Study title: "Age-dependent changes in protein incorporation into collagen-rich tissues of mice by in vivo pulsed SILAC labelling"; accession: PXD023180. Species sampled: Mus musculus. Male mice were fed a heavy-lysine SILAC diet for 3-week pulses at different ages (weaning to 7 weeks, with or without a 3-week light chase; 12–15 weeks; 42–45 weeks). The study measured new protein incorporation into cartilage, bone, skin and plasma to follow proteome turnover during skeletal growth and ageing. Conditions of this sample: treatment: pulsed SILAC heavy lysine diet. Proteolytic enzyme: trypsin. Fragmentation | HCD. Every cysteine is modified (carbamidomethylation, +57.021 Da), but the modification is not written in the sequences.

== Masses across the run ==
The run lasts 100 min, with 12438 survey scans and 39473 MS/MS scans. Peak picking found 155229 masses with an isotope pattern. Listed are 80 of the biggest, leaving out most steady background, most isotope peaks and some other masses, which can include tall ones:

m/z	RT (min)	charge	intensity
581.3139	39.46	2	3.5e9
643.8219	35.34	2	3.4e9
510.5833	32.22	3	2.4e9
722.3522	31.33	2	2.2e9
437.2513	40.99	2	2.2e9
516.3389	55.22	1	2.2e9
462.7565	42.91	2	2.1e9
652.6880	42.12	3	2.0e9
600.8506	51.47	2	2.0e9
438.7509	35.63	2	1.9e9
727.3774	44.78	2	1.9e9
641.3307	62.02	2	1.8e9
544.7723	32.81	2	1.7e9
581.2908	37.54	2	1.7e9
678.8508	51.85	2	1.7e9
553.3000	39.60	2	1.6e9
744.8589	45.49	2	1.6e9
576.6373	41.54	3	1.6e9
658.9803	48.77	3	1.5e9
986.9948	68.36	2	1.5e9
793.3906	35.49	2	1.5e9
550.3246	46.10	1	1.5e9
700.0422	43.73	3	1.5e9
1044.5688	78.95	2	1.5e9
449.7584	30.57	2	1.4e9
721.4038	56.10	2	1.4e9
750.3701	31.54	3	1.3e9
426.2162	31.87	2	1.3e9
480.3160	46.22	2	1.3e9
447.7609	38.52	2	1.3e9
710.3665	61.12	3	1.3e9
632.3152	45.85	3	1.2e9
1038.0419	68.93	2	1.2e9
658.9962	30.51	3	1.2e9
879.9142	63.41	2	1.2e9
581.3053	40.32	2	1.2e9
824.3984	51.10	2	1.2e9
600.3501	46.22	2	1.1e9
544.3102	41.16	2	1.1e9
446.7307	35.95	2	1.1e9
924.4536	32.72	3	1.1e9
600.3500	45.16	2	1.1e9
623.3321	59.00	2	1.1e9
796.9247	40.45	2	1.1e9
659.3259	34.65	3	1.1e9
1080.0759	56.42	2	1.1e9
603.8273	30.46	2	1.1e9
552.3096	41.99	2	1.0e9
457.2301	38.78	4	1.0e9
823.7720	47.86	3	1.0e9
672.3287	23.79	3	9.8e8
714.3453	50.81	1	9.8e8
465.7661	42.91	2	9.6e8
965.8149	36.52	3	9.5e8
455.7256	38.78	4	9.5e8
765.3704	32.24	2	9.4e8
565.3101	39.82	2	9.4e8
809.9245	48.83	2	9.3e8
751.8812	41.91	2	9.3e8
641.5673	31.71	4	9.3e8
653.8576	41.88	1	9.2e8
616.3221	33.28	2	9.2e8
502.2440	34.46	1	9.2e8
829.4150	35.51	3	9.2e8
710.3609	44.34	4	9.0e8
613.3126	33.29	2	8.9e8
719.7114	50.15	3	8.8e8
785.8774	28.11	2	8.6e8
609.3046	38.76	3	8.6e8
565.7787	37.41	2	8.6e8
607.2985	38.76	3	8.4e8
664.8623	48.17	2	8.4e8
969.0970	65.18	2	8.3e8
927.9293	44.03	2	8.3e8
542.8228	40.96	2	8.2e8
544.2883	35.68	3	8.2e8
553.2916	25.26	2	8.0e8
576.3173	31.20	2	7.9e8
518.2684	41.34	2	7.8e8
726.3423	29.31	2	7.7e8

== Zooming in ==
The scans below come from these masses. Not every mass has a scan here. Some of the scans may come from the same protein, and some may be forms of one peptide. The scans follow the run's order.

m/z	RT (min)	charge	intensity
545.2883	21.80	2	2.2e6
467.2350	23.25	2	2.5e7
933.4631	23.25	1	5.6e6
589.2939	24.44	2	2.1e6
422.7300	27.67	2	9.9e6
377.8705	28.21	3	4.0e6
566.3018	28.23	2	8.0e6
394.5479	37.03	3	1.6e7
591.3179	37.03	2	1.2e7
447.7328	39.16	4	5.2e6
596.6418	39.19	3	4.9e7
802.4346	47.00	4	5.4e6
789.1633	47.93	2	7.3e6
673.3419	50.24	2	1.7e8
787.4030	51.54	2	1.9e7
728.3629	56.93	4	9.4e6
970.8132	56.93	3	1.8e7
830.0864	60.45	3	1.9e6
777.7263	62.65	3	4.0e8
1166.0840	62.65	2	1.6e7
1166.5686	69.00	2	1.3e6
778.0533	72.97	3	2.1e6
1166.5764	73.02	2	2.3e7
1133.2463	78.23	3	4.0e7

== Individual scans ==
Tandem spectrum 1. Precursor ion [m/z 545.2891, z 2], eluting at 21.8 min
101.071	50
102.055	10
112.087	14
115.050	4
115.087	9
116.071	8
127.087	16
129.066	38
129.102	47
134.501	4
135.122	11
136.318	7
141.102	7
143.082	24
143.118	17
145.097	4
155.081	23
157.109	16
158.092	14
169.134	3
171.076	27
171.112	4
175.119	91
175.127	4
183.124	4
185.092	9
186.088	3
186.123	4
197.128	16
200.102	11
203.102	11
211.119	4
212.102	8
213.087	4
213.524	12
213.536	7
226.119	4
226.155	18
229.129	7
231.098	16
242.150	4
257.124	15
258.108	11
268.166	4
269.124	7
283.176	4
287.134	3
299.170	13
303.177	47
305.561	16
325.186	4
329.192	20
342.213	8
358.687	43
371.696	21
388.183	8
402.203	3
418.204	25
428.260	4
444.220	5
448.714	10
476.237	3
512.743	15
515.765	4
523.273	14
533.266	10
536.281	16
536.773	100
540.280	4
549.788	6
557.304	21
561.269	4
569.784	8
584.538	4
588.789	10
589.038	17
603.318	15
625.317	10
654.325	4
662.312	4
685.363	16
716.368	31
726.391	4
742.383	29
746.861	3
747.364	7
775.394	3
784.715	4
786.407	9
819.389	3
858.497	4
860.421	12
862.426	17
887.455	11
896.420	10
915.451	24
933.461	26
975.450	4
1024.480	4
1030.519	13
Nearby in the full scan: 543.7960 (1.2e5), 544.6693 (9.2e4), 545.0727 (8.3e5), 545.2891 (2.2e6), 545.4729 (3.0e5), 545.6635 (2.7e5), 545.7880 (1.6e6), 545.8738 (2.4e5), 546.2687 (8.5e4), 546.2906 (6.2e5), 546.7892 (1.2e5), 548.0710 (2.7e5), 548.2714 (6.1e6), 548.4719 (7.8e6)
Possible peptides:
- RASLEQTER	confident, 99%
Protein: Myosin-4 (Myh4, Q5SX39)
Marked peaks:
- 101.07: imm Q
- 102.06: imm E
- 112.09: imm R-NH3
- 157.11: y1-H2O
- 158.09: y1-NH3
- 175.12: y1
- 211.12: b2-NH3
- 287.13: y2-NH3
- 388.18: y3-NH3
- 428.26: b4
- 533.27: y4
- 536.28: precursor-H2O++
- 536.77: precursor-NH3++
- 540.28: b5-NH3
- 557.30: b5
- 662.31: y5
- 685.36: b6
- 775.39: y6
- 786.41: b7
- 862.43: y7
- 887.46: a8
- 915.45: b8
- 933.46: y8

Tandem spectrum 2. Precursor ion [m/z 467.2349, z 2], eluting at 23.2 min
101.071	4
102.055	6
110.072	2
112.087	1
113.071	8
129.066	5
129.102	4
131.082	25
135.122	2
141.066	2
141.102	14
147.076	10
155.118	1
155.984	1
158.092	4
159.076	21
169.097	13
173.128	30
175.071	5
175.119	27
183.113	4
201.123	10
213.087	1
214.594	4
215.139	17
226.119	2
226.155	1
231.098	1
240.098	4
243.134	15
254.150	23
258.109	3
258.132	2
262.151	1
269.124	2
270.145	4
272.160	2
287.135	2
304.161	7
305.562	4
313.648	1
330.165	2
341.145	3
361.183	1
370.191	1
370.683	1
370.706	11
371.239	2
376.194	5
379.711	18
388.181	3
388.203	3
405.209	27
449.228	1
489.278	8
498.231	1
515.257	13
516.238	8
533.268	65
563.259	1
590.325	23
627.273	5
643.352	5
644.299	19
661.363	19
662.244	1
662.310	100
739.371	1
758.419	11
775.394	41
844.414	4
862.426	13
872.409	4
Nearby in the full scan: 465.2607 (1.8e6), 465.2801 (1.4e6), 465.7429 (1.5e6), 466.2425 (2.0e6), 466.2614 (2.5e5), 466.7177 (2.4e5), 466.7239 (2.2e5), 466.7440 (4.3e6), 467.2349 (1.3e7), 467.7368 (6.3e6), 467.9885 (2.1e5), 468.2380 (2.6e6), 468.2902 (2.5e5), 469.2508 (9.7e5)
Against scan 1, this peptide measures about 156.11 Da lighter. Recurring here: scan 1's y1, y4, y5, y6 and y7. Shifted by that mass: scan 1's b4 to 272.16 (b3 here).
Possible peptides:
- ASLEQTER	confident, 99%
Protein: Myosin-4 (Myh4, Q5SX39)
Marked peaks:
- 101.07: imm Q
- 102.06: imm E
- 112.09: imm R-NH3
- 131.08: a2
- 141.07: b2-H2O
- 158.09: y1-NH3
- 159.08: b2
- 173.13: int. SL-CO
- 175.12: y1
- 183.11: int. SL-H2O
- 201.12: int. SL
- 213.09: int. TE-H2O
- 215.14: int. LE-CO
- 231.10: int. TE
- 240.10: int. EQ-H2O
- 243.13: int. LE
- 254.15: b3-H2O
- 258.11: int. EQ
- 258.13: y4-H2O++
- 272.16: b3
- 287.14: y2-NH3
- 304.16: y2
- 330.17: int. SLE
- 388.18: y3-NH3
- 388.20: y6++
- 405.21: y3
- 515.26: y4-H2O
- 516.24: y4-NH3
- 533.27: y4
- 644.30: y5-H2O
- 662.31: y5
- 775.39: y6
- 844.41: y7-H2O
- 862.43: y7

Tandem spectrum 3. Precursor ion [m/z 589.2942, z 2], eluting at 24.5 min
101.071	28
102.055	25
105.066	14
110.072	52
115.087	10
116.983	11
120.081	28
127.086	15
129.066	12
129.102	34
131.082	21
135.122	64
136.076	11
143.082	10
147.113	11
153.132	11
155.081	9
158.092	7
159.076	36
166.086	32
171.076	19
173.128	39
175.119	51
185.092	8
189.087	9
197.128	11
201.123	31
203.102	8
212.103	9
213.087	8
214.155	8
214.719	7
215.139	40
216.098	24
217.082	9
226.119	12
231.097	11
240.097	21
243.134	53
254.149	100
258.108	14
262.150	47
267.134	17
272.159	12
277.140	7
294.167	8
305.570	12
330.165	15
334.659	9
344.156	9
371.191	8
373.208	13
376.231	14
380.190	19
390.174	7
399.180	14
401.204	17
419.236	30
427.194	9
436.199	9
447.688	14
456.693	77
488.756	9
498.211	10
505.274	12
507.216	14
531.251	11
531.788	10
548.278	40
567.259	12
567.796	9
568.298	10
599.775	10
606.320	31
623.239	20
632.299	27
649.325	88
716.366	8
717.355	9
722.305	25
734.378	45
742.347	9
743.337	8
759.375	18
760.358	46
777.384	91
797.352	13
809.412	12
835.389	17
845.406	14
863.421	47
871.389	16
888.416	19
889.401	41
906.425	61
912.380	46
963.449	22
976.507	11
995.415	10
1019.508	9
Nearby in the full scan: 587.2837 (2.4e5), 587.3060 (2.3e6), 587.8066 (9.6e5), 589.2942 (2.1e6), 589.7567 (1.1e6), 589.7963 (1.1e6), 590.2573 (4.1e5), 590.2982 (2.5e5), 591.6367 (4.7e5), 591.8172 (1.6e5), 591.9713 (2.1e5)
Compared with scan 2, this peptide measures about 244.12 Da heavier. Recurring here: that scan's b2, b3 and y1. Moved by the same mass: scan 2's y2 to 548.28 (y4 here), y3 to 649.33 (y5 here), y4 to 777.38 (y6 here), y5 to 906.43 (y7 here), y6 to 1019.51 (y8 here).
Possible peptides:
- ASLEQTER(cit)SR	probable, 90%
Protein: Myosin-4 (Myh4, Q5SX39)
Marked peaks:
- 101.07: imm Q
- 102.06: imm E
- 131.08: a2
- 158.09: y1-NH3
- 159.08: b2
- 175.12: y1
- 254.15: b3-H2O
- 262.15: y2
- 272.16: b3
- 330.17: int. SLE
- 371.19: int. LEQ
- 373.21: a4
- 380.19: y6-H2O++
- 401.20: b4
- 419.24: y3
- 531.25: y4-NH3
- 548.28: y4
- 632.30: y5-NH3
- 649.33: y5
- 759.38: y6-H2O
- 760.36: y6-NH3
- 777.38: y6
- 888.42: y7-H2O
- 889.40: y7-NH3
- 906.43: y7
- 1019.51: y8

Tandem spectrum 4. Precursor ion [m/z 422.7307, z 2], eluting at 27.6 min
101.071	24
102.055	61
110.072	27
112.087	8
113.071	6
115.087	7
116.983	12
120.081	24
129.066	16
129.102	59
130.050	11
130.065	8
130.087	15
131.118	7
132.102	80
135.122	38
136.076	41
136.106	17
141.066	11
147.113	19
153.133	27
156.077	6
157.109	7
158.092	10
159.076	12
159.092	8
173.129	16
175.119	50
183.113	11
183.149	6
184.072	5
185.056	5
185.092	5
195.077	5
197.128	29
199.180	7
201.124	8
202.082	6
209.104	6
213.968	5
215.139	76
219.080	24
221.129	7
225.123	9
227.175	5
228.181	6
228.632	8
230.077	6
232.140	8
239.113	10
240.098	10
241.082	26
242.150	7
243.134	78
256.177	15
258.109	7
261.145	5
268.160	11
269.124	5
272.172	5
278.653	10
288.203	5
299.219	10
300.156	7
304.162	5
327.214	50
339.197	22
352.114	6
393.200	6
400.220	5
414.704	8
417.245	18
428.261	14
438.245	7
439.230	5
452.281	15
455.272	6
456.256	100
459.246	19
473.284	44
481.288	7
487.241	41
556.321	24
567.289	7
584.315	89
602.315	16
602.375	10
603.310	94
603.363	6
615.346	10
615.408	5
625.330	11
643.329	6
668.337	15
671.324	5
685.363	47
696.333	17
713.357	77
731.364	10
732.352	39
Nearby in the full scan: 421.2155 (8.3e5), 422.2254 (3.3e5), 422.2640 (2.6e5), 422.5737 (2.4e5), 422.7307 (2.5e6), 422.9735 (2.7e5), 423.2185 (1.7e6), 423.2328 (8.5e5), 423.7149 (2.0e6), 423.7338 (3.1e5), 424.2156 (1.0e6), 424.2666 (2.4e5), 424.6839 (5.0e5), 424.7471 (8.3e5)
Possible peptides:
- RVAEQEL	probable, 95%
Protein: Myosin-4 (Myh4, Q5SX39)
Marked peaks:
- 101.07: imm Q
- 102.06: imm E
- 112.09: imm R-NH3
- 132.10: y1
- 228.18: a2
- 228.63: b4++
- 243.13: y2-H2O
- 256.18: b2
- 261.15: y2
- 299.22: a3
- 300.16: int. VAE
- 327.21: b3
- 428.26: a4
- 438.25: b4-H2O
- 439.23: b4-NH3
- 456.26: b4
- 556.32: a5
- 567.29: b5-NH3
- 584.32: b5
- 671.32: y6-NH3
- 685.36: a6
- 696.33: b6-NH3
- 713.36: b6

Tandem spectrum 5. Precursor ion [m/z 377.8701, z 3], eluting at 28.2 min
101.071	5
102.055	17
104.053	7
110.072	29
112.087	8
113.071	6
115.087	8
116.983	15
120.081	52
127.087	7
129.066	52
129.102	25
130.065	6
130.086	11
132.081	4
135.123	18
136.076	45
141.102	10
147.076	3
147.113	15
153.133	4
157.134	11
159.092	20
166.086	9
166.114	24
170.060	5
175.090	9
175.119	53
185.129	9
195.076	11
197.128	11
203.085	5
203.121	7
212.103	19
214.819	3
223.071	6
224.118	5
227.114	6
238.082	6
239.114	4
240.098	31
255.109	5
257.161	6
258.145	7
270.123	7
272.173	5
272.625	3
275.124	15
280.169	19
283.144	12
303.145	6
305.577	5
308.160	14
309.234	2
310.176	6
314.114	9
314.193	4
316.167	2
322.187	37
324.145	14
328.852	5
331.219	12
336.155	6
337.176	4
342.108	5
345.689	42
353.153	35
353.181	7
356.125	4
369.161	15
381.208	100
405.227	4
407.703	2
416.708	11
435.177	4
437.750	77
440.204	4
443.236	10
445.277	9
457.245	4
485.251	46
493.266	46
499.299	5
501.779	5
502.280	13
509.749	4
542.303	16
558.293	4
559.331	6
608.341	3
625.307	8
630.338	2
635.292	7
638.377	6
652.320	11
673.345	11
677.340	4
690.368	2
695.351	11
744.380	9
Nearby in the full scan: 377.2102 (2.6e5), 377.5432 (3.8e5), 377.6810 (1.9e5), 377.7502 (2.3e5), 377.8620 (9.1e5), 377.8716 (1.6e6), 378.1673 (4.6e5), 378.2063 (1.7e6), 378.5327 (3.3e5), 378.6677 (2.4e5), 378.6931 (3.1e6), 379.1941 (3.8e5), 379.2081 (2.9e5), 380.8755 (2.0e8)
Possible peptides:
- EQLAMVERR	confident, 99%
Protein: Myosin-4 (Myh4, Q5SX39) (or a close relative)
Marked peaks:
- 101.07: imm Q
- 102.06: a1
- 104.05: imm M
- 112.09: imm R-NH3
- 166.11: y2++
- 175.12: y1
- 240.10: b2-H2O
- 280.17: y4++
- 314.19: y2-NH3
- 316.17: int. LAM
- 331.22: y2
- 337.18: y5-NH3++
- 345.69: y5++
- 353.18: b3-H2O
- 381.21: y6++
- 437.75: y7++
- 443.24: y3-NH3
- 493.27: y8-NH3++
- 501.78: y8++
- 542.30: y4-NH3
- 559.33: y4
- 673.35: y5-NH3
- 690.37: y5
- 744.38: y6-NH3

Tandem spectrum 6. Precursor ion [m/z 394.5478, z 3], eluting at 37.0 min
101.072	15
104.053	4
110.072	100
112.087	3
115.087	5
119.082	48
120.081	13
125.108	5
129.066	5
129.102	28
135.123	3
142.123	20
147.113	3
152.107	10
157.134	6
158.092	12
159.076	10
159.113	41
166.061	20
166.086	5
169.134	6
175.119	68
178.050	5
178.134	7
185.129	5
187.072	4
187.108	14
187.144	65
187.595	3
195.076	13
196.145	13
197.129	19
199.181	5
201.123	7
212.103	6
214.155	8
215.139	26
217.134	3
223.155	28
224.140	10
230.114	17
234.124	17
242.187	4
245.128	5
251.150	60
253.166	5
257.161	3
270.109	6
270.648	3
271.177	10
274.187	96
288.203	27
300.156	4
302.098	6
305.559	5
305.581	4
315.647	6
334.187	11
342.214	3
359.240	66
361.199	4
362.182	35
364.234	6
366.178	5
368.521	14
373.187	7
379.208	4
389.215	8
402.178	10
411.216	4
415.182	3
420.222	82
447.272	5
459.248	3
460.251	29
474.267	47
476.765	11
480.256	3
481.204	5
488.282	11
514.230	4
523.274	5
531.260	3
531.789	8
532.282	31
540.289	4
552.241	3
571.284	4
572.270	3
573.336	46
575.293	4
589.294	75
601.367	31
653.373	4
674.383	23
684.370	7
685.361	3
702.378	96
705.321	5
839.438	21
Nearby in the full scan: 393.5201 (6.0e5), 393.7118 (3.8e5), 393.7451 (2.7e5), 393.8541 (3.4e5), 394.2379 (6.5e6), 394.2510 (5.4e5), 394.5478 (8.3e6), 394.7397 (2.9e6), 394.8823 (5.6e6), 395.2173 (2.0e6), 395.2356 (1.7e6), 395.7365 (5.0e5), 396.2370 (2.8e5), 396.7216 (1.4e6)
Possible peptides:
- TQLHLDDALR	confident, 99%
Protein: Myosin-4 (Myh4, Q5SX39) (or a close relative)
Marked peaks:
- 101.07: imm Q
- 110.07: imm H
- 112.09: imm R-NH3
- 157.13: int. AL-CO
- 158.09: y1-NH3
- 159.08: int. DA-CO
- 175.12: y1
- 185.13: int. AL
- 187.07: int. DA
- 212.10: b2-H2O
- 223.16: int. LH-CO
- 230.11: b2
- 251.15: int. LH
- 271.18: y2-NH3
- 288.20: y2
- 300.16: int. DAL
- 302.10: int. DDA
- 342.21: y3-NH3
- 359.24: y3
- 364.23: int. LHL
- 366.18: int. HLD
- 379.21: int. QLH
- 411.22: y7-H2O++
- 415.18: int. LDDA
- 420.22: y7++
- 474.27: y4
- 476.77: y8++
- 480.26: b4
- 481.20: int. HLDD
- 531.79: y9-H2O++
- 532.28: y9-NH3++
- 571.28: y5-H2O
- 572.27: y5-NH3
- 589.29: y5
- 684.37: y6-H2O
- 702.38: y6
- 839.44: y7

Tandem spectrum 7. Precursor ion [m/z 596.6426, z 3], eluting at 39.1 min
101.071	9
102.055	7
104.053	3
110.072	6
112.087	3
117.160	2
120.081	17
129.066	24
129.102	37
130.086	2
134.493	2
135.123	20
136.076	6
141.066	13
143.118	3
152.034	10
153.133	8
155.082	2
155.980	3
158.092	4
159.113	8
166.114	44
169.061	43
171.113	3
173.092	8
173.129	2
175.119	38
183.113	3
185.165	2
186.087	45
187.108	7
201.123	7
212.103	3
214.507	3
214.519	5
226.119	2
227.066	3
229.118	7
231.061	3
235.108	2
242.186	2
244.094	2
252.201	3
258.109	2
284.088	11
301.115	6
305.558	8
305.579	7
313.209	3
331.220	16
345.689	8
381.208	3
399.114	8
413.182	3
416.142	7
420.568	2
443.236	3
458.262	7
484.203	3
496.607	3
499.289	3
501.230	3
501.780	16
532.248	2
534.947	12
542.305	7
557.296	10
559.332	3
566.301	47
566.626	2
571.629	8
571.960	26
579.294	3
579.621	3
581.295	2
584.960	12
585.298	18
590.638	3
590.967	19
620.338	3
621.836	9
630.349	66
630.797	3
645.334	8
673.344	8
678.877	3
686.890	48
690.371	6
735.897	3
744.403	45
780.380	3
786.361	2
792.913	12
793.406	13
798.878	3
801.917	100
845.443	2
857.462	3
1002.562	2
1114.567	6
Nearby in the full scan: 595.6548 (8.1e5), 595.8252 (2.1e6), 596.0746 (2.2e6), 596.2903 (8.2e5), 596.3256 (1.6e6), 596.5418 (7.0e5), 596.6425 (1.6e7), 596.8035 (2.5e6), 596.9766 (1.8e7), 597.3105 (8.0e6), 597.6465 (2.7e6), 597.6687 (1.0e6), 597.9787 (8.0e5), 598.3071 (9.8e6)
Against scan 5, the neutral mass is about 656.32 Da heavier. Shared peaks include scan 5's y1, y2, y2++, y4, y5, y5++, y6++ and y8++.
Possible peptides:
- GQDDLKEQLAMVERR	confident, 99%
Protein: Myosin-4 (Myh4, Q5SX39)
Marked peaks:
- 101.07: imm Q
- 102.06: imm E
- 104.05: imm M
- 112.09: imm R-NH3
- 158.09: a2
- 166.11: y2++
- 169.06: b2-NH3
- 175.12: y1
- 186.09: b2
- 201.12: int. DL-CO
- 229.12: int. DL
- 231.06: int. DD
- 242.19: int. LK
- 244.09: int. QD
- 258.11: int. EQ
- 284.09: b3-NH3
- 301.12: b3
- 313.21: y2-H2O
- 331.22: y2
- 345.69: y5++
- 381.21: y6++
- 399.11: b4-NH3
- 416.14: b4
- 443.24: y3-NH3
- 496.61: y12+++
- 499.29: int. LKEQ
- 501.78: y8++
- 534.95: y13+++
- 542.31: y4-NH3
- 557.30: y9-H2O++
- 559.33: y4
- 566.30: y9++
- 590.64: precursor-H2O+++
- 590.97: precursor-NH3+++
- 621.84: y10-NH3++
- 630.35: y10++
- 673.34: y5-NH3
- 686.89: y11++
- 690.37: y5
- 735.90: y12-NH3++
- 744.40: y12++
- 786.36: b7
- 792.91: y13-H2O++
- 793.41: y13-NH3++
- 801.92: y13++
- 857.46: y7-NH3
- 1114.57: y9-NH3

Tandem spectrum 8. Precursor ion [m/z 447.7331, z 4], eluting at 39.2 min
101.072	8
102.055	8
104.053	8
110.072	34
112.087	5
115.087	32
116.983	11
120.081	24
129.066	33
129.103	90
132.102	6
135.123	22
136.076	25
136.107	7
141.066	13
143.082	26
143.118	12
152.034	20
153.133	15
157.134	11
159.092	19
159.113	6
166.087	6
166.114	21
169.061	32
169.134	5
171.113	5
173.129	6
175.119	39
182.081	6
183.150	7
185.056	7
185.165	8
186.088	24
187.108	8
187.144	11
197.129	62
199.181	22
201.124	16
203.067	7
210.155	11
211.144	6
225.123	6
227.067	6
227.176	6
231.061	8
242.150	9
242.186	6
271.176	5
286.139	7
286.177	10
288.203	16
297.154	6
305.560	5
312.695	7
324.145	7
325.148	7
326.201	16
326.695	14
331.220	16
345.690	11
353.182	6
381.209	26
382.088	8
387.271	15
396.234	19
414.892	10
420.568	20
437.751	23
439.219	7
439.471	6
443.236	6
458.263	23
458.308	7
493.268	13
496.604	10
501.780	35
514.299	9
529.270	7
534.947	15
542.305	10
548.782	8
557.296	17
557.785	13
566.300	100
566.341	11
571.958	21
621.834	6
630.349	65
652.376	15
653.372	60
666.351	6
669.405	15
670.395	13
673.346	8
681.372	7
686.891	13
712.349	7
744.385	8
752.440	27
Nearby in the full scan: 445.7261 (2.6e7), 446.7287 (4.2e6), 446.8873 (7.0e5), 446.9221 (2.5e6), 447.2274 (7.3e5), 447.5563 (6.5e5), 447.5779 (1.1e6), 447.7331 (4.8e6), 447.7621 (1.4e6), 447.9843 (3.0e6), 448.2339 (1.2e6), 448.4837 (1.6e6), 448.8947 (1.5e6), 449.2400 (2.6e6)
Same neutral mass as scan 7, in a different charge state and at about the same time. The peaks in common include scan 7's y5++, y6++, y8++, y9++, y10++, y11++, y12+++ and y13+++.
Possible peptides:
- GQDDLKEQLAMVERR	confident, 99%
Protein: Myosin-4 (Myh4, Q5SX39)
Marked peaks:
- 101.07: imm Q
- 102.06: imm E
- 104.05: imm M
- 112.09: imm R-NH3
- 166.11: y2++
- 169.06: b2-NH3
- 175.12: y1
- 186.09: b2
- 331.22: y2
- 345.69: y5++
- 381.21: y6++
- 420.57: y10+++
- 437.75: y7++
- 458.26: y11+++
- 493.27: y8-NH3++
- 496.60: y12+++
- 501.78: y8++
- 534.95: y13+++
- 542.31: y4-NH3
- 557.30: y9-H2O++
- 557.79: y9-NH3++
- 566.30: y9++
- 621.83: y10-NH3++
- 630.35: y10++
- 673.35: y5-NH3
- 686.89: y11++
- 744.39: y6-NH3

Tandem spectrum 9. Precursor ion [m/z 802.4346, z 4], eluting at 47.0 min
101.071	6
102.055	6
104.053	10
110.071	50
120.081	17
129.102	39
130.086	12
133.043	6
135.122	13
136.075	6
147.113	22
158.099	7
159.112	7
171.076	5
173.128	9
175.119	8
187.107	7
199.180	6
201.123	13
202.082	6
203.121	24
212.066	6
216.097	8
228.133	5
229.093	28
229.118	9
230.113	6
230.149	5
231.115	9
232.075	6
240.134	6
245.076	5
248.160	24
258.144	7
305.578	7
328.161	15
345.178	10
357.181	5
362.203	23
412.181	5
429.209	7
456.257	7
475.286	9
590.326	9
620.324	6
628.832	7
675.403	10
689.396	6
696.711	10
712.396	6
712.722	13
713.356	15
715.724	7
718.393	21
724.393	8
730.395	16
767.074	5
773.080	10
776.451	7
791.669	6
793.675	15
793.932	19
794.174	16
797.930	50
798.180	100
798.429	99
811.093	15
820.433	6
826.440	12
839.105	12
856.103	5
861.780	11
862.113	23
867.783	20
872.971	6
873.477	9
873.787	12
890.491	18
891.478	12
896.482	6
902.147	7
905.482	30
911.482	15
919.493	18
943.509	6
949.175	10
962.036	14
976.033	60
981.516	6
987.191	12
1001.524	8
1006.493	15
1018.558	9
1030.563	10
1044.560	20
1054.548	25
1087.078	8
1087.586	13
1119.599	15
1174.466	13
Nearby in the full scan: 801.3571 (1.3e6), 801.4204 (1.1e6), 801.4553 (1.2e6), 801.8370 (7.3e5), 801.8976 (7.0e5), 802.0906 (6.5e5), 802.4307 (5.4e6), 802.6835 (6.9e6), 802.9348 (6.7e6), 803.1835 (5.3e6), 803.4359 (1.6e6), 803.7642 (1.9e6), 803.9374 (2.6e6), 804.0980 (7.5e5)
Possible peptides:
- RVAEQELLDASERVQLLHTQNTSLINTK	confident, 99%
Protein: Myosin-4 (Myh4, Q5SX39)
Marked peaks:
- 101.07: imm Q
- 102.06: imm E
- 110.07: imm H
- 120.08: b2-NH3++
- 129.10: y1-H2O
- 130.09: y1-NH3
- 147.11: y1
- 173.13: int. SL-CO
- 201.12: int. SL
- 216.10: int. NT
- 228.13: int. VQ
- 229.12: int. LD
- 230.11: int. TQ
- 230.15: y2-H2O
- 248.16: y2
- 345.18: y3-NH3
- 357.18: b6++
- 362.20: y3
- 456.26: b4
- 475.29: y4
- 620.32: y11-NH3++
- 628.83: y11++
- 675.40: y6
- 696.71: b18+++
- 713.36: b6
- 718.39: y19+++
- 730.40: b19+++
- 773.08: b20+++
- 776.45: y7
- 797.93: precursor-H2O++++
- 798.18: precursor-NH3++++
- 798.43: precursor-NH3++++ M+1
- 811.09: b21+++
- 826.44: b7
- 873.79: b23+++
- 890.49: y8
- 911.48: b24+++
- 919.49: b16++
- 949.18: b25+++
- 976.03: b17++
- 987.19: b26+++
- 1001.52: y9-NH3
- 1018.56: y9
- 1044.56: b18++
- 1054.55: b9
- 1119.60: y10

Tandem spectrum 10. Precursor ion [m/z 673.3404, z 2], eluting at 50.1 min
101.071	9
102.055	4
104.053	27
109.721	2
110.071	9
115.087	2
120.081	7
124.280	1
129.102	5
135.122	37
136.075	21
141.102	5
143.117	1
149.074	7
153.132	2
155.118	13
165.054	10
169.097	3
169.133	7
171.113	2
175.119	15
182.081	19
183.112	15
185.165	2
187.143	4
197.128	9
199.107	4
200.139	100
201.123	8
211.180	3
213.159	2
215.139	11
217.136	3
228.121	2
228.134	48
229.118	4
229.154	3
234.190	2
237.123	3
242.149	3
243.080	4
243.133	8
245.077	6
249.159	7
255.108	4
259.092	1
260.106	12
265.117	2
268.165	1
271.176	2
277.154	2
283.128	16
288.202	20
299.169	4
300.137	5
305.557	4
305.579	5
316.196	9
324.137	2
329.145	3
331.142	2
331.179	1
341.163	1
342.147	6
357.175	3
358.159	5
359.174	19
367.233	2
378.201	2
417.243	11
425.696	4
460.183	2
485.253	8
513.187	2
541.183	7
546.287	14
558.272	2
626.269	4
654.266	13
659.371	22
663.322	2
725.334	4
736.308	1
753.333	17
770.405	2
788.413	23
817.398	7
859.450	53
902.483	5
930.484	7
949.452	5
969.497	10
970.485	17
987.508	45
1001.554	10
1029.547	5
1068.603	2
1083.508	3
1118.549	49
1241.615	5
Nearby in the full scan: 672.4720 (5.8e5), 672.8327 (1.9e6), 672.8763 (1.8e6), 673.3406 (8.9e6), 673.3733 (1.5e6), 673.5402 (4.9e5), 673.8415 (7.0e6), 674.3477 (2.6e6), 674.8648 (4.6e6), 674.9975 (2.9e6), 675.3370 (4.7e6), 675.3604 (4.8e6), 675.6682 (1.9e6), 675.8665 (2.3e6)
Possible peptides:
- NLMQAEIEELR	confident, 99%
Protein: Myosin-4 (Myh4, Q5SX39)
Marked peaks:
- 101.07: imm Q
- 102.06: imm E
- 104.05: imm M
- 175.12: y1
- 200.14: a2
- 215.14: int. EI-CO
- 228.13: b2
- 243.13: int. EI
- 259.09: int. EE
- 260.11: int. MQ
- 271.18: y2-NH3
- 288.20: y2
- 329.15: int. QAE
- 331.14: int. MQA
- 331.18: a3
- 341.16: b3-H2O
- 342.15: b3-NH3
- 359.17: b3
- 417.24: y3
- 460.18: int. MQAE
- 485.25: y8-H2O++
- 546.29: y4
- 558.27: b5
- 659.37: y5
- 770.41: y6-H2O
- 788.41: y6
- 859.45: y7
- 969.50: y8-H2O
- 970.49: y8-NH3
- 987.51: y8
- 1118.55: y9

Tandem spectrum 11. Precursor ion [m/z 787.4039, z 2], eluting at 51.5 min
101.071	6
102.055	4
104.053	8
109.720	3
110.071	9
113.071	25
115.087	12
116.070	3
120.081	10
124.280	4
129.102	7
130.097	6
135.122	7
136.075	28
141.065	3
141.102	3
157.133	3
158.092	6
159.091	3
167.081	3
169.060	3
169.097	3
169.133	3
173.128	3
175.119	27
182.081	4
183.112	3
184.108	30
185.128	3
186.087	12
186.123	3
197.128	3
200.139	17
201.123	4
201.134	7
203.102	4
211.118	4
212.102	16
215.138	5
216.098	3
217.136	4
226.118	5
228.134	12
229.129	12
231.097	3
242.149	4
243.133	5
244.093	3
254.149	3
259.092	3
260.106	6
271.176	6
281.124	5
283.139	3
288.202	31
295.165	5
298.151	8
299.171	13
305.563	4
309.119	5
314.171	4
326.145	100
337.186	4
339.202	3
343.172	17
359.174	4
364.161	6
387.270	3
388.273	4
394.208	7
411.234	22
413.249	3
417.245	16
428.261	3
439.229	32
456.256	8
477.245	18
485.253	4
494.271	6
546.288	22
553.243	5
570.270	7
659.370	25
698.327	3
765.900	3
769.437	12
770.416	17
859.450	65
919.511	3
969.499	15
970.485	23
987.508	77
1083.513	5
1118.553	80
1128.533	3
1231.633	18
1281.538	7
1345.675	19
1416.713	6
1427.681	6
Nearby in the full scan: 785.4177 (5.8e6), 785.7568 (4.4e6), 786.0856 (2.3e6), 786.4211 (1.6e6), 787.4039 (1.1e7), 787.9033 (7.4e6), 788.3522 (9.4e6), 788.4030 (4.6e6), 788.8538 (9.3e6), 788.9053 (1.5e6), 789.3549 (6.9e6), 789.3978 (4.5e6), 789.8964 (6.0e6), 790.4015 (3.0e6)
Compared with scan 10, this peptide measures about 228.13 Da heavier. Shared peaks include scan 10's y1, y2, y3, y4, y5, y7, y8 and y9. Shifted by that mass: scan 10's b2 to 456.26 (b4 here).
Possible peptides:
- R(cit)ANLMQAEIEELR	probable, 90%
Protein: Myosin-4 (Myh4, Q5SX39)
Marked peaks:
- 101.07: imm Q
- 102.06: imm E
- 104.05: imm M
- 130.10: a1
- 158.09: y1-NH3
- 175.12: y1
- 186.09: int. AN
- 200.14: int. NL-CO
- 201.13: a2
- 211.12: b2-H2O
- 212.10: b2-NH3
- 215.14: int. EI-CO
- 228.13: int. NL
- 229.13: b2
- 231.10: int. EE-CO
- 243.13: int. EI
- 259.09: int. EE
- 260.11: int. MQ
- 271.18: y2-NH3
- 288.20: y2
- 299.17: int. ANL
- 314.17: int. AEI
- 326.15: b3-NH3
- 343.17: b3
- 359.17: int. NLM
- 417.25: y3
- 428.26: a4
- 439.23: b4-NH3
- 456.26: b4
- 485.25: y8-H2O++
- 546.29: y4
- 570.27: b5-NH3
- 659.37: y5
- 698.33: b6-NH3
- 859.45: y7
- 969.50: y8-H2O
- 970.49: y8-NH3
- 987.51: y8
- 1118.55: y9
- 1231.63: y10
- 1345.68: y11
- 1416.71: y12

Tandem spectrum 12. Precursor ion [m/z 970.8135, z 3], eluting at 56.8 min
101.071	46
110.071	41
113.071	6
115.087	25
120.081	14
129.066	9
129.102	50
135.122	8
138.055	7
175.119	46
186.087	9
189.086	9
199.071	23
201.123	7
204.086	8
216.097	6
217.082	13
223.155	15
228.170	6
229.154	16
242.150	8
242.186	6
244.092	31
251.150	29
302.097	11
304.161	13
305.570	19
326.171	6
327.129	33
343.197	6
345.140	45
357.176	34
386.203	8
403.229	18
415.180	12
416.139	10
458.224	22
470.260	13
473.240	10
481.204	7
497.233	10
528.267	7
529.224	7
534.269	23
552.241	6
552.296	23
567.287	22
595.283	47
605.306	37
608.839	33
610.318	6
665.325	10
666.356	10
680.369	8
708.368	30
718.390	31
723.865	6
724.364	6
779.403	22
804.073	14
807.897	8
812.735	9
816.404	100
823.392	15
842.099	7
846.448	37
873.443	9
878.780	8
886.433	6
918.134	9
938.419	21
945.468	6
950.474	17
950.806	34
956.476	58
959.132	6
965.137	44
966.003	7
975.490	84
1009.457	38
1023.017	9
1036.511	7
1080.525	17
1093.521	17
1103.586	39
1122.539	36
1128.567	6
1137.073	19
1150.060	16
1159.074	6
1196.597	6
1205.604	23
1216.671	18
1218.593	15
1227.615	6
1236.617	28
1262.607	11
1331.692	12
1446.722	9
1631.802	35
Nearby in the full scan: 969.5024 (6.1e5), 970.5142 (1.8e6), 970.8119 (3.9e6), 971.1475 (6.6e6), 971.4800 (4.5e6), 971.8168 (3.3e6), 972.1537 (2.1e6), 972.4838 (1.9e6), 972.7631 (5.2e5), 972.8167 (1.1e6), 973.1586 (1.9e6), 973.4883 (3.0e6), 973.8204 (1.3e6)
Possible peptides:
- DTQLHLDDALR(cit)GQDDLKEQLAMVER	probable, 90%
Protein: Myosin-4 (Myh4, Q5SX39)
Marked peaks:
- 101.07: imm Q
- 110.07: imm H
- 175.12: y1
- 186.09: int. GQ
- 189.09: a2
- 199.07: b2-H2O
- 216.10: int. QD-CO
- 217.08: b2
- 223.16: int. LH-CO
- 242.15: int. QL
- 242.19: int. LK
- 244.09: int. QD
- 251.15: int. LH
- 302.10: int. DDA
- 304.16: y2
- 327.13: b3-H2O
- 343.20: int. TQL
- 345.14: b3
- 386.20: y3-NH3
- 403.23: y3
- 415.18: int. LDDA
- 416.14: int. GQDD
- 458.22: b4
- 481.20: int. HLDD
- 534.27: y4
- 552.30: y9++
- 567.29: a5
- 595.28: b5
- 605.31: y5
- 608.84: y10++
- 666.36: y11++
- 680.37: a6
- 708.37: b6
- 718.39: y6
- 723.87: y12++
- 724.36: y12++ M+1
- 807.90: y14-NH3++
- 816.40: y14++
- 823.39: b7
- 846.45: y7
- 886.43: y15-NH3++
- 938.42: b8
- 965.14: precursor-NH3+++
- 975.49: y8
- 1009.46: b9
- 1093.52: y19-NH3++
- 1103.59: y9
- 1122.54: b10
- 1150.06: y20-NH3++
- 1216.67: y10
- 1218.59: y21-NH3++
- 1262.61: b11-NH3
- 1331.69: y11
- 1446.72: y12
- 1631.80: y14

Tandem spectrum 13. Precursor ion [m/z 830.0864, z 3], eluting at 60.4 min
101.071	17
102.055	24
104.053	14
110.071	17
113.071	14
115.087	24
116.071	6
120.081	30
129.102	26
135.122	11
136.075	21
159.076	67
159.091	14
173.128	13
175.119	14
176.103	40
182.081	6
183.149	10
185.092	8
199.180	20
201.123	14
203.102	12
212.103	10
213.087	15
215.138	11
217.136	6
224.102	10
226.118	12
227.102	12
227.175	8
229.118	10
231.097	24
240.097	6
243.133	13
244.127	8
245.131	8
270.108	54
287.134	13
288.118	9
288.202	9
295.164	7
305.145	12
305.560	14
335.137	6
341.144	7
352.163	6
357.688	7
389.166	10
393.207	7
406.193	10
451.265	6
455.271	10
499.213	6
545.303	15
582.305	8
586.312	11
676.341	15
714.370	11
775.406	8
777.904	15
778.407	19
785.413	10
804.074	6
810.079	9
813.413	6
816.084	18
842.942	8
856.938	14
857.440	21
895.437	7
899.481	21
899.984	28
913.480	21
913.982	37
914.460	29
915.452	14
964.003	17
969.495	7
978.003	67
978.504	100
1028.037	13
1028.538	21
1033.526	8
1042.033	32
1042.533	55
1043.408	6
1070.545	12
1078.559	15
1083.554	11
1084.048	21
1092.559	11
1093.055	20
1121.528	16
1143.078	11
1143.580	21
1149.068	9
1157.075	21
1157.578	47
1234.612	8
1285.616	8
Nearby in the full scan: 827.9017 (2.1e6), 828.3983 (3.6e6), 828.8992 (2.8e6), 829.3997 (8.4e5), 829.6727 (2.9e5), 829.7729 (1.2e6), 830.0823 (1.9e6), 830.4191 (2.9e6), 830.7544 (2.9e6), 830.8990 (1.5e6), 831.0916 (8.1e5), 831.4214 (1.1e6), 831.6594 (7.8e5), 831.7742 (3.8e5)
Possible peptides:
- RANLMQAEIEELRASLEQTER(cit)	probable, 90%
Protein: Myosin-4 (Myh4, Q5SX39)
Marked peaks:
- 101.07: imm Q
- 102.06: imm E
- 104.05: imm M
- 159.08: y1-NH3
- 176.10: y1
- 287.13: y2-H2O
- 288.12: y2-NH3
- 305.15: y2
- 357.69: b6++
- 389.17: y3-NH3
- 393.21: b7++
- 406.19: y3
- 455.27: b4
- 586.31: b5
- 714.37: b6
- 777.90: b13++
- 778.41: b13++ M+1
- 785.41: b7
- 856.94: b15++
- 857.44: b15++ M+1
- 913.48: b16++
- 913.98: b16++ M+1
- 969.50: b17-NH3++
- 978.00: b17++
- 978.50: b17++ M+1
- 1033.53: b18-NH3++
- 1042.03: b18++
- 1042.53: b18++ M+1
- 1083.55: b19-H2O++
- 1084.05: b19-NH3++
- 1092.56: b19++
- 1093.06: b19++ M+1
- 1157.08: b20++
- 1157.58: y20-H2O++
- 1285.62: b11

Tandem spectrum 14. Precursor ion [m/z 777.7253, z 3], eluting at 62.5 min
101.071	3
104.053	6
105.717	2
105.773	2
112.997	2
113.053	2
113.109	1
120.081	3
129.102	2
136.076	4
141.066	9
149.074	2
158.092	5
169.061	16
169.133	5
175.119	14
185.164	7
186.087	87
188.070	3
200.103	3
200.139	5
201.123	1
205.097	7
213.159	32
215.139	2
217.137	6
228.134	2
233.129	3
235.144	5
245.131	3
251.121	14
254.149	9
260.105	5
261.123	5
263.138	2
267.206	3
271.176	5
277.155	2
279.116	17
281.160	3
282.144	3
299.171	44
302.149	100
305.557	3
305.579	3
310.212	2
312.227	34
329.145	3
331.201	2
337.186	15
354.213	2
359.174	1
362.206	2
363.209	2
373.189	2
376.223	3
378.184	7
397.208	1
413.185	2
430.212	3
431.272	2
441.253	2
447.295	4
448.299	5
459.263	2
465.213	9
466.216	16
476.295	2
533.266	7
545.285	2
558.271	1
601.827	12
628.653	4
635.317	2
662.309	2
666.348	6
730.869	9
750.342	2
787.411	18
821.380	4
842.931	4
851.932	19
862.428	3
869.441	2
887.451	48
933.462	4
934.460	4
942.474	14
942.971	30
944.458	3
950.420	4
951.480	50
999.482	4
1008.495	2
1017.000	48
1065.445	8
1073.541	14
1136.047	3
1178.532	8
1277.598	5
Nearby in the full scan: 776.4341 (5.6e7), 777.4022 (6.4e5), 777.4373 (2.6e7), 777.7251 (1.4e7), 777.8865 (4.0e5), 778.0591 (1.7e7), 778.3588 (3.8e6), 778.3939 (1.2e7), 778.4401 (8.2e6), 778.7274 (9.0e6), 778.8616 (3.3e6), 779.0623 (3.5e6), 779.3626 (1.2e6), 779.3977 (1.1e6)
Compared with scan 1, this peptide measures about 1241.59 Da heavier. Recurring here: that scan's y1, y4, y5, y7 and y8.
Possible peptides:
- ANLMQAEIEELRASLEQTER	confident, 99%
Protein: Myosin-4 (Myh4, Q5SX39)
Marked peaks:
- 101.07: imm Q
- 104.05: imm M
- 158.09: a2
- 169.06: b2-NH3
- 175.12: y1
- 186.09: b2
- 200.10: int. QA
- 200.14: int. NL-CO
- 201.12: int. SL
- 217.14: int. LM-CO
- 228.13: int. NL
- 245.13: int. LM
- 260.11: int. MQ
- 271.18: a3
- 281.16: b3-H2O
- 282.14: b3-NH3
- 299.17: b3
- 329.15: int. QAE
- 359.17: int. NLM
- 373.19: int. LMQ
- 413.19: b4-NH3
- 430.21: b4
- 533.27: y4
- 545.29: y9++
- 558.27: b5
- 601.83: y10++
- 662.31: y5
- 666.35: y11++
- 730.87: y12++
- 787.41: y13++
- 842.93: y14-H2O++
- 851.93: y14++
- 862.43: y7
- 887.45: y15++
- 933.46: y8
- 934.46: y8 M+1
- 942.47: y16-H2O++
- 942.97: y16-NH3++
- 951.48: y16++
- 1008.50: y17-NH3++
- 1017.00: y17++
- 1073.54: y18++

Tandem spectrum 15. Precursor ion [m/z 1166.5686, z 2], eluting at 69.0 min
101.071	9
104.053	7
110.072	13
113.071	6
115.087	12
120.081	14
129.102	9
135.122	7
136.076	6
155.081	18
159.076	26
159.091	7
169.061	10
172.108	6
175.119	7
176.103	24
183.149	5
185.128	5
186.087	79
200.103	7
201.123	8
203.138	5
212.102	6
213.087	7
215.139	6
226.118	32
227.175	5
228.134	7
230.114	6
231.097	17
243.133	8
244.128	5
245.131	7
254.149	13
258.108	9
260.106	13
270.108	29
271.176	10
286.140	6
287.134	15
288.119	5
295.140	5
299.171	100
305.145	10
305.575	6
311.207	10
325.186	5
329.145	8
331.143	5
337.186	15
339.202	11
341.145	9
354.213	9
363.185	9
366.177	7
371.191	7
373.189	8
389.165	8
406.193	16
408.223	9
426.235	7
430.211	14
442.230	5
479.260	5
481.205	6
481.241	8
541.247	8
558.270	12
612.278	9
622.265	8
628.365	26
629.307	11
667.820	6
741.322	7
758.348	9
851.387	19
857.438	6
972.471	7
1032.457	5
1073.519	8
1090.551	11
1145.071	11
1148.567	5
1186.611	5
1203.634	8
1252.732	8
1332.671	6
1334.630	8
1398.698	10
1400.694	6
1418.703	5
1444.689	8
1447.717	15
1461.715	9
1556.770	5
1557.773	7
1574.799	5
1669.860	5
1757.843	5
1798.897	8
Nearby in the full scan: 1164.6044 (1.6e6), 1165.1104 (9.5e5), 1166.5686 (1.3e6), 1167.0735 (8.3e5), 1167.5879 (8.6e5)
Against scan 14, this peptide measures about 0.97 Da heavier. Shared peaks include that scan's b2, b3, b4 and b5.
Possible peptides:
- ANLMQAEIEELRASLEQTER(cit)	probable, 90%
Protein: Myosin-4 (Myh4, Q5SX39)
Marked peaks:
- 101.07: imm Q
- 104.05: imm M
- 159.08: y1-NH3
- 169.06: b2-NH3
- 172.11: int. QA-CO
- 176.10: y1
- 186.09: b2
- 200.10: int. QA
- 201.12: int. SL
- 212.10: int. QT-H2O
- 213.09: int. TE-H2O
- 215.14: int. EI-CO
- 228.13: int. NL
- 230.11: int. QT
- 231.10: int. TE
- 243.13: int. EI
- 245.13: int. LM
- 258.11: int. EQ
- 260.11: int. MQ
- 271.18: a3
- 287.13: y2-H2O
- 288.12: y2-NH3
- 299.17: b3
- 305.15: y2
- 329.15: int. QAE
- 331.14: int. MQA
- 371.19: int. LEQ
- 373.19: int. LMQ
- 389.17: y3-NH3
- 406.19: y3
- 430.21: b4
- 442.23: int. QAEI
- 541.25: b5-NH3
- 558.27: b5
- 612.28: b6-NH3
- 629.31: b6
- 741.32: b7-NH3
- 758.35: b7
- 1073.52: y9-NH3
- 1090.55: y9
- 1186.61: y10-NH3
- 1203.63: y10
- 1332.67: y11
- 1398.70: b12
- 1444.69: y12-NH3
- 1461.72: y12
- 1556.77: b14
- 1557.77: y13-NH3
- 1574.80: y13
- 1669.86: b15
- 1757.84: y15-NH3
- 1798.90: b16

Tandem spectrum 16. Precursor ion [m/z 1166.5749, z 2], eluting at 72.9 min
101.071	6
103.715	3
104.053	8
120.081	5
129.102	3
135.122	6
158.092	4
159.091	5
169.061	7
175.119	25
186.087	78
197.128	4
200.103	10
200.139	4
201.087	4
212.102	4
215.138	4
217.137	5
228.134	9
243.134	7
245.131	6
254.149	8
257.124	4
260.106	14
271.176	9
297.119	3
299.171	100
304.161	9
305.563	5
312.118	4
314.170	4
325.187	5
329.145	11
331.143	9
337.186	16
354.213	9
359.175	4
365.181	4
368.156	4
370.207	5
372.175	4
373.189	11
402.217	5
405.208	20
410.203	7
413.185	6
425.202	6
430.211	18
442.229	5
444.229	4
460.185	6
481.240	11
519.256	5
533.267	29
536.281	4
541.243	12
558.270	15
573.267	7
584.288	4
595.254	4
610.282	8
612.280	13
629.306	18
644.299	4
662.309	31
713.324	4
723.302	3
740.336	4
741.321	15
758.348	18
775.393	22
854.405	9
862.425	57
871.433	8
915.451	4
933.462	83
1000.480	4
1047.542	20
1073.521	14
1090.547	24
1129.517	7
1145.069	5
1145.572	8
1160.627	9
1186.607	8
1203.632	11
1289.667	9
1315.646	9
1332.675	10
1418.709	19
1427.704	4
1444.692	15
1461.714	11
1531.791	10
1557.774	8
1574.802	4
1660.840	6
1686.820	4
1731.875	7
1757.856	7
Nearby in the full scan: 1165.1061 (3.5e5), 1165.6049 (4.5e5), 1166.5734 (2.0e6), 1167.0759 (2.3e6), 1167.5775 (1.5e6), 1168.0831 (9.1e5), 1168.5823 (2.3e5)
Same precursor as scan 15, but 4 min later. A modification may sit on another residue here, which would move the fragments between the two sites. Shared peaks include scan 15's b5, b6, b7, y9, y10, y11, y12 and y13.
Possible peptides:
- ANLMQAEIEELR(cit)ASLEQTER	probable, 90%
Protein: Myosin-4 (Myh4, Q5SX39)
Marked peaks:
- 101.07: imm Q
- 104.05: imm M
- 158.09: a2
- 169.06: b2-NH3
- 175.12: y1
- 186.09: b2
- 200.10: int. QA
- 200.14: int. NL-CO
- 201.09: int. AE
- 215.14: int. EI-CO
- 217.14: int. LM-CO
- 228.13: int. NL
- 243.13: int. EI
- 245.13: int. LM
- 260.11: int. MQ
- 271.18: a3
- 299.17: b3
- 304.16: y2
- 314.17: int. AEI
- 329.15: int. QAE
- 331.14: int. MQA
- 359.18: int. NLM
- 372.18: int. EIE
- 373.19: int. LMQ
- 402.22: a4
- 405.21: y3
- 413.19: b4-NH3
- 430.21: b4
- 442.23: int. QAEI
- 444.23: int. LMQA
- 460.19: int. MQAE
- 533.27: y4
- 541.24: b5-NH3
- 558.27: b5
- 612.28: b6-NH3
- 629.31: b6
- 644.30: y5-H2O
- 662.31: y5
- 740.34: b7-H2O
- 741.32: b7-NH3
- 758.35: b7
- 775.39: y6
- 854.41: b8-NH3
- 862.43: y7
- 871.43: b8
- 915.45: y8-H2O
- 933.46: y8
- 1000.48: b9
- 1073.52: y9-NH3
- 1090.55: y9
- 1129.52: b10
- 1186.61: y10-NH3
- 1203.63: y10
- 1315.65: y11-NH3
- 1332.68: y11
- 1444.69: y12-NH3
- 1461.71: y12
- 1574.80: y13
- 1686.82: y14-NH3
- 1757.86: y15-NH3

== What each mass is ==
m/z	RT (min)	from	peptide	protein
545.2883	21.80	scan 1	RASLEQTER	Myh4
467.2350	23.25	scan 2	ASLEQTER	Myh4
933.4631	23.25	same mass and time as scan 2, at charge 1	ASLEQTER	Myh4
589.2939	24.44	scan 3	ASLEQTER(cit)SR	Myh4
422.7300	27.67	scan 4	RVAEQEL	Myh4
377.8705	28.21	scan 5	EQLAMVERR	Myh4 (or a close relative)
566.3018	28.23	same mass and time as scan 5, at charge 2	EQLAMVERR	Myh4 (or a close relative)
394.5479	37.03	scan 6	TQLHLDDALR	Myh4 (or a close relative)
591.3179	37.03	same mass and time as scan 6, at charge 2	TQLHLDDALR	Myh4 (or a close relative)
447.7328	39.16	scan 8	GQDDLKEQLAMVERR	Myh4
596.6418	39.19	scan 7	GQDDLKEQLAMVERR	Myh4
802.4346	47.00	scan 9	RVAEQELLDASERVQLLHTQNTSLINTK	Myh4
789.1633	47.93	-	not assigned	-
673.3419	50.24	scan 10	NLMQAEIEELR	Myh4
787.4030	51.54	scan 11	R(cit)ANLMQAEIEELR	Myh4
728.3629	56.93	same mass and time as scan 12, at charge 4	DTQLHLDDALR(cit)GQDDLKEQLAMVER	Myh4
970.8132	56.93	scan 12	DTQLHLDDALR(cit)GQDDLKEQLAMVER	Myh4
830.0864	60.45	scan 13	RANLMQAEIEELRASLEQTER(cit)	Myh4
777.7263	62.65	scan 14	ANLMQAEIEELRASLEQTER	Myh4
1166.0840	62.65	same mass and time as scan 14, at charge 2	ANLMQAEIEELRASLEQTER	Myh4
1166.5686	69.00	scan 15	ANLMQAEIEELRASLEQTER(cit)	Myh4
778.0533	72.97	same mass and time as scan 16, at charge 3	ANLMQAEIEELR(cit)ASLEQTER	Myh4
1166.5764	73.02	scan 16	ANLMQAEIEELR(cit)ASLEQTER	Myh4
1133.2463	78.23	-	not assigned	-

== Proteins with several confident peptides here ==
- Scans 1, 2, 3, 4, 5, 6, 7, 8, 9, 10, 11, 12, 13, 14, 15 and 16: 13 peptides of Myosin-4 (Myh4, Q5SX39). These scans cover residues 1656-1731 of its 1939 residues. 2 of the peptides could also come from a close relative.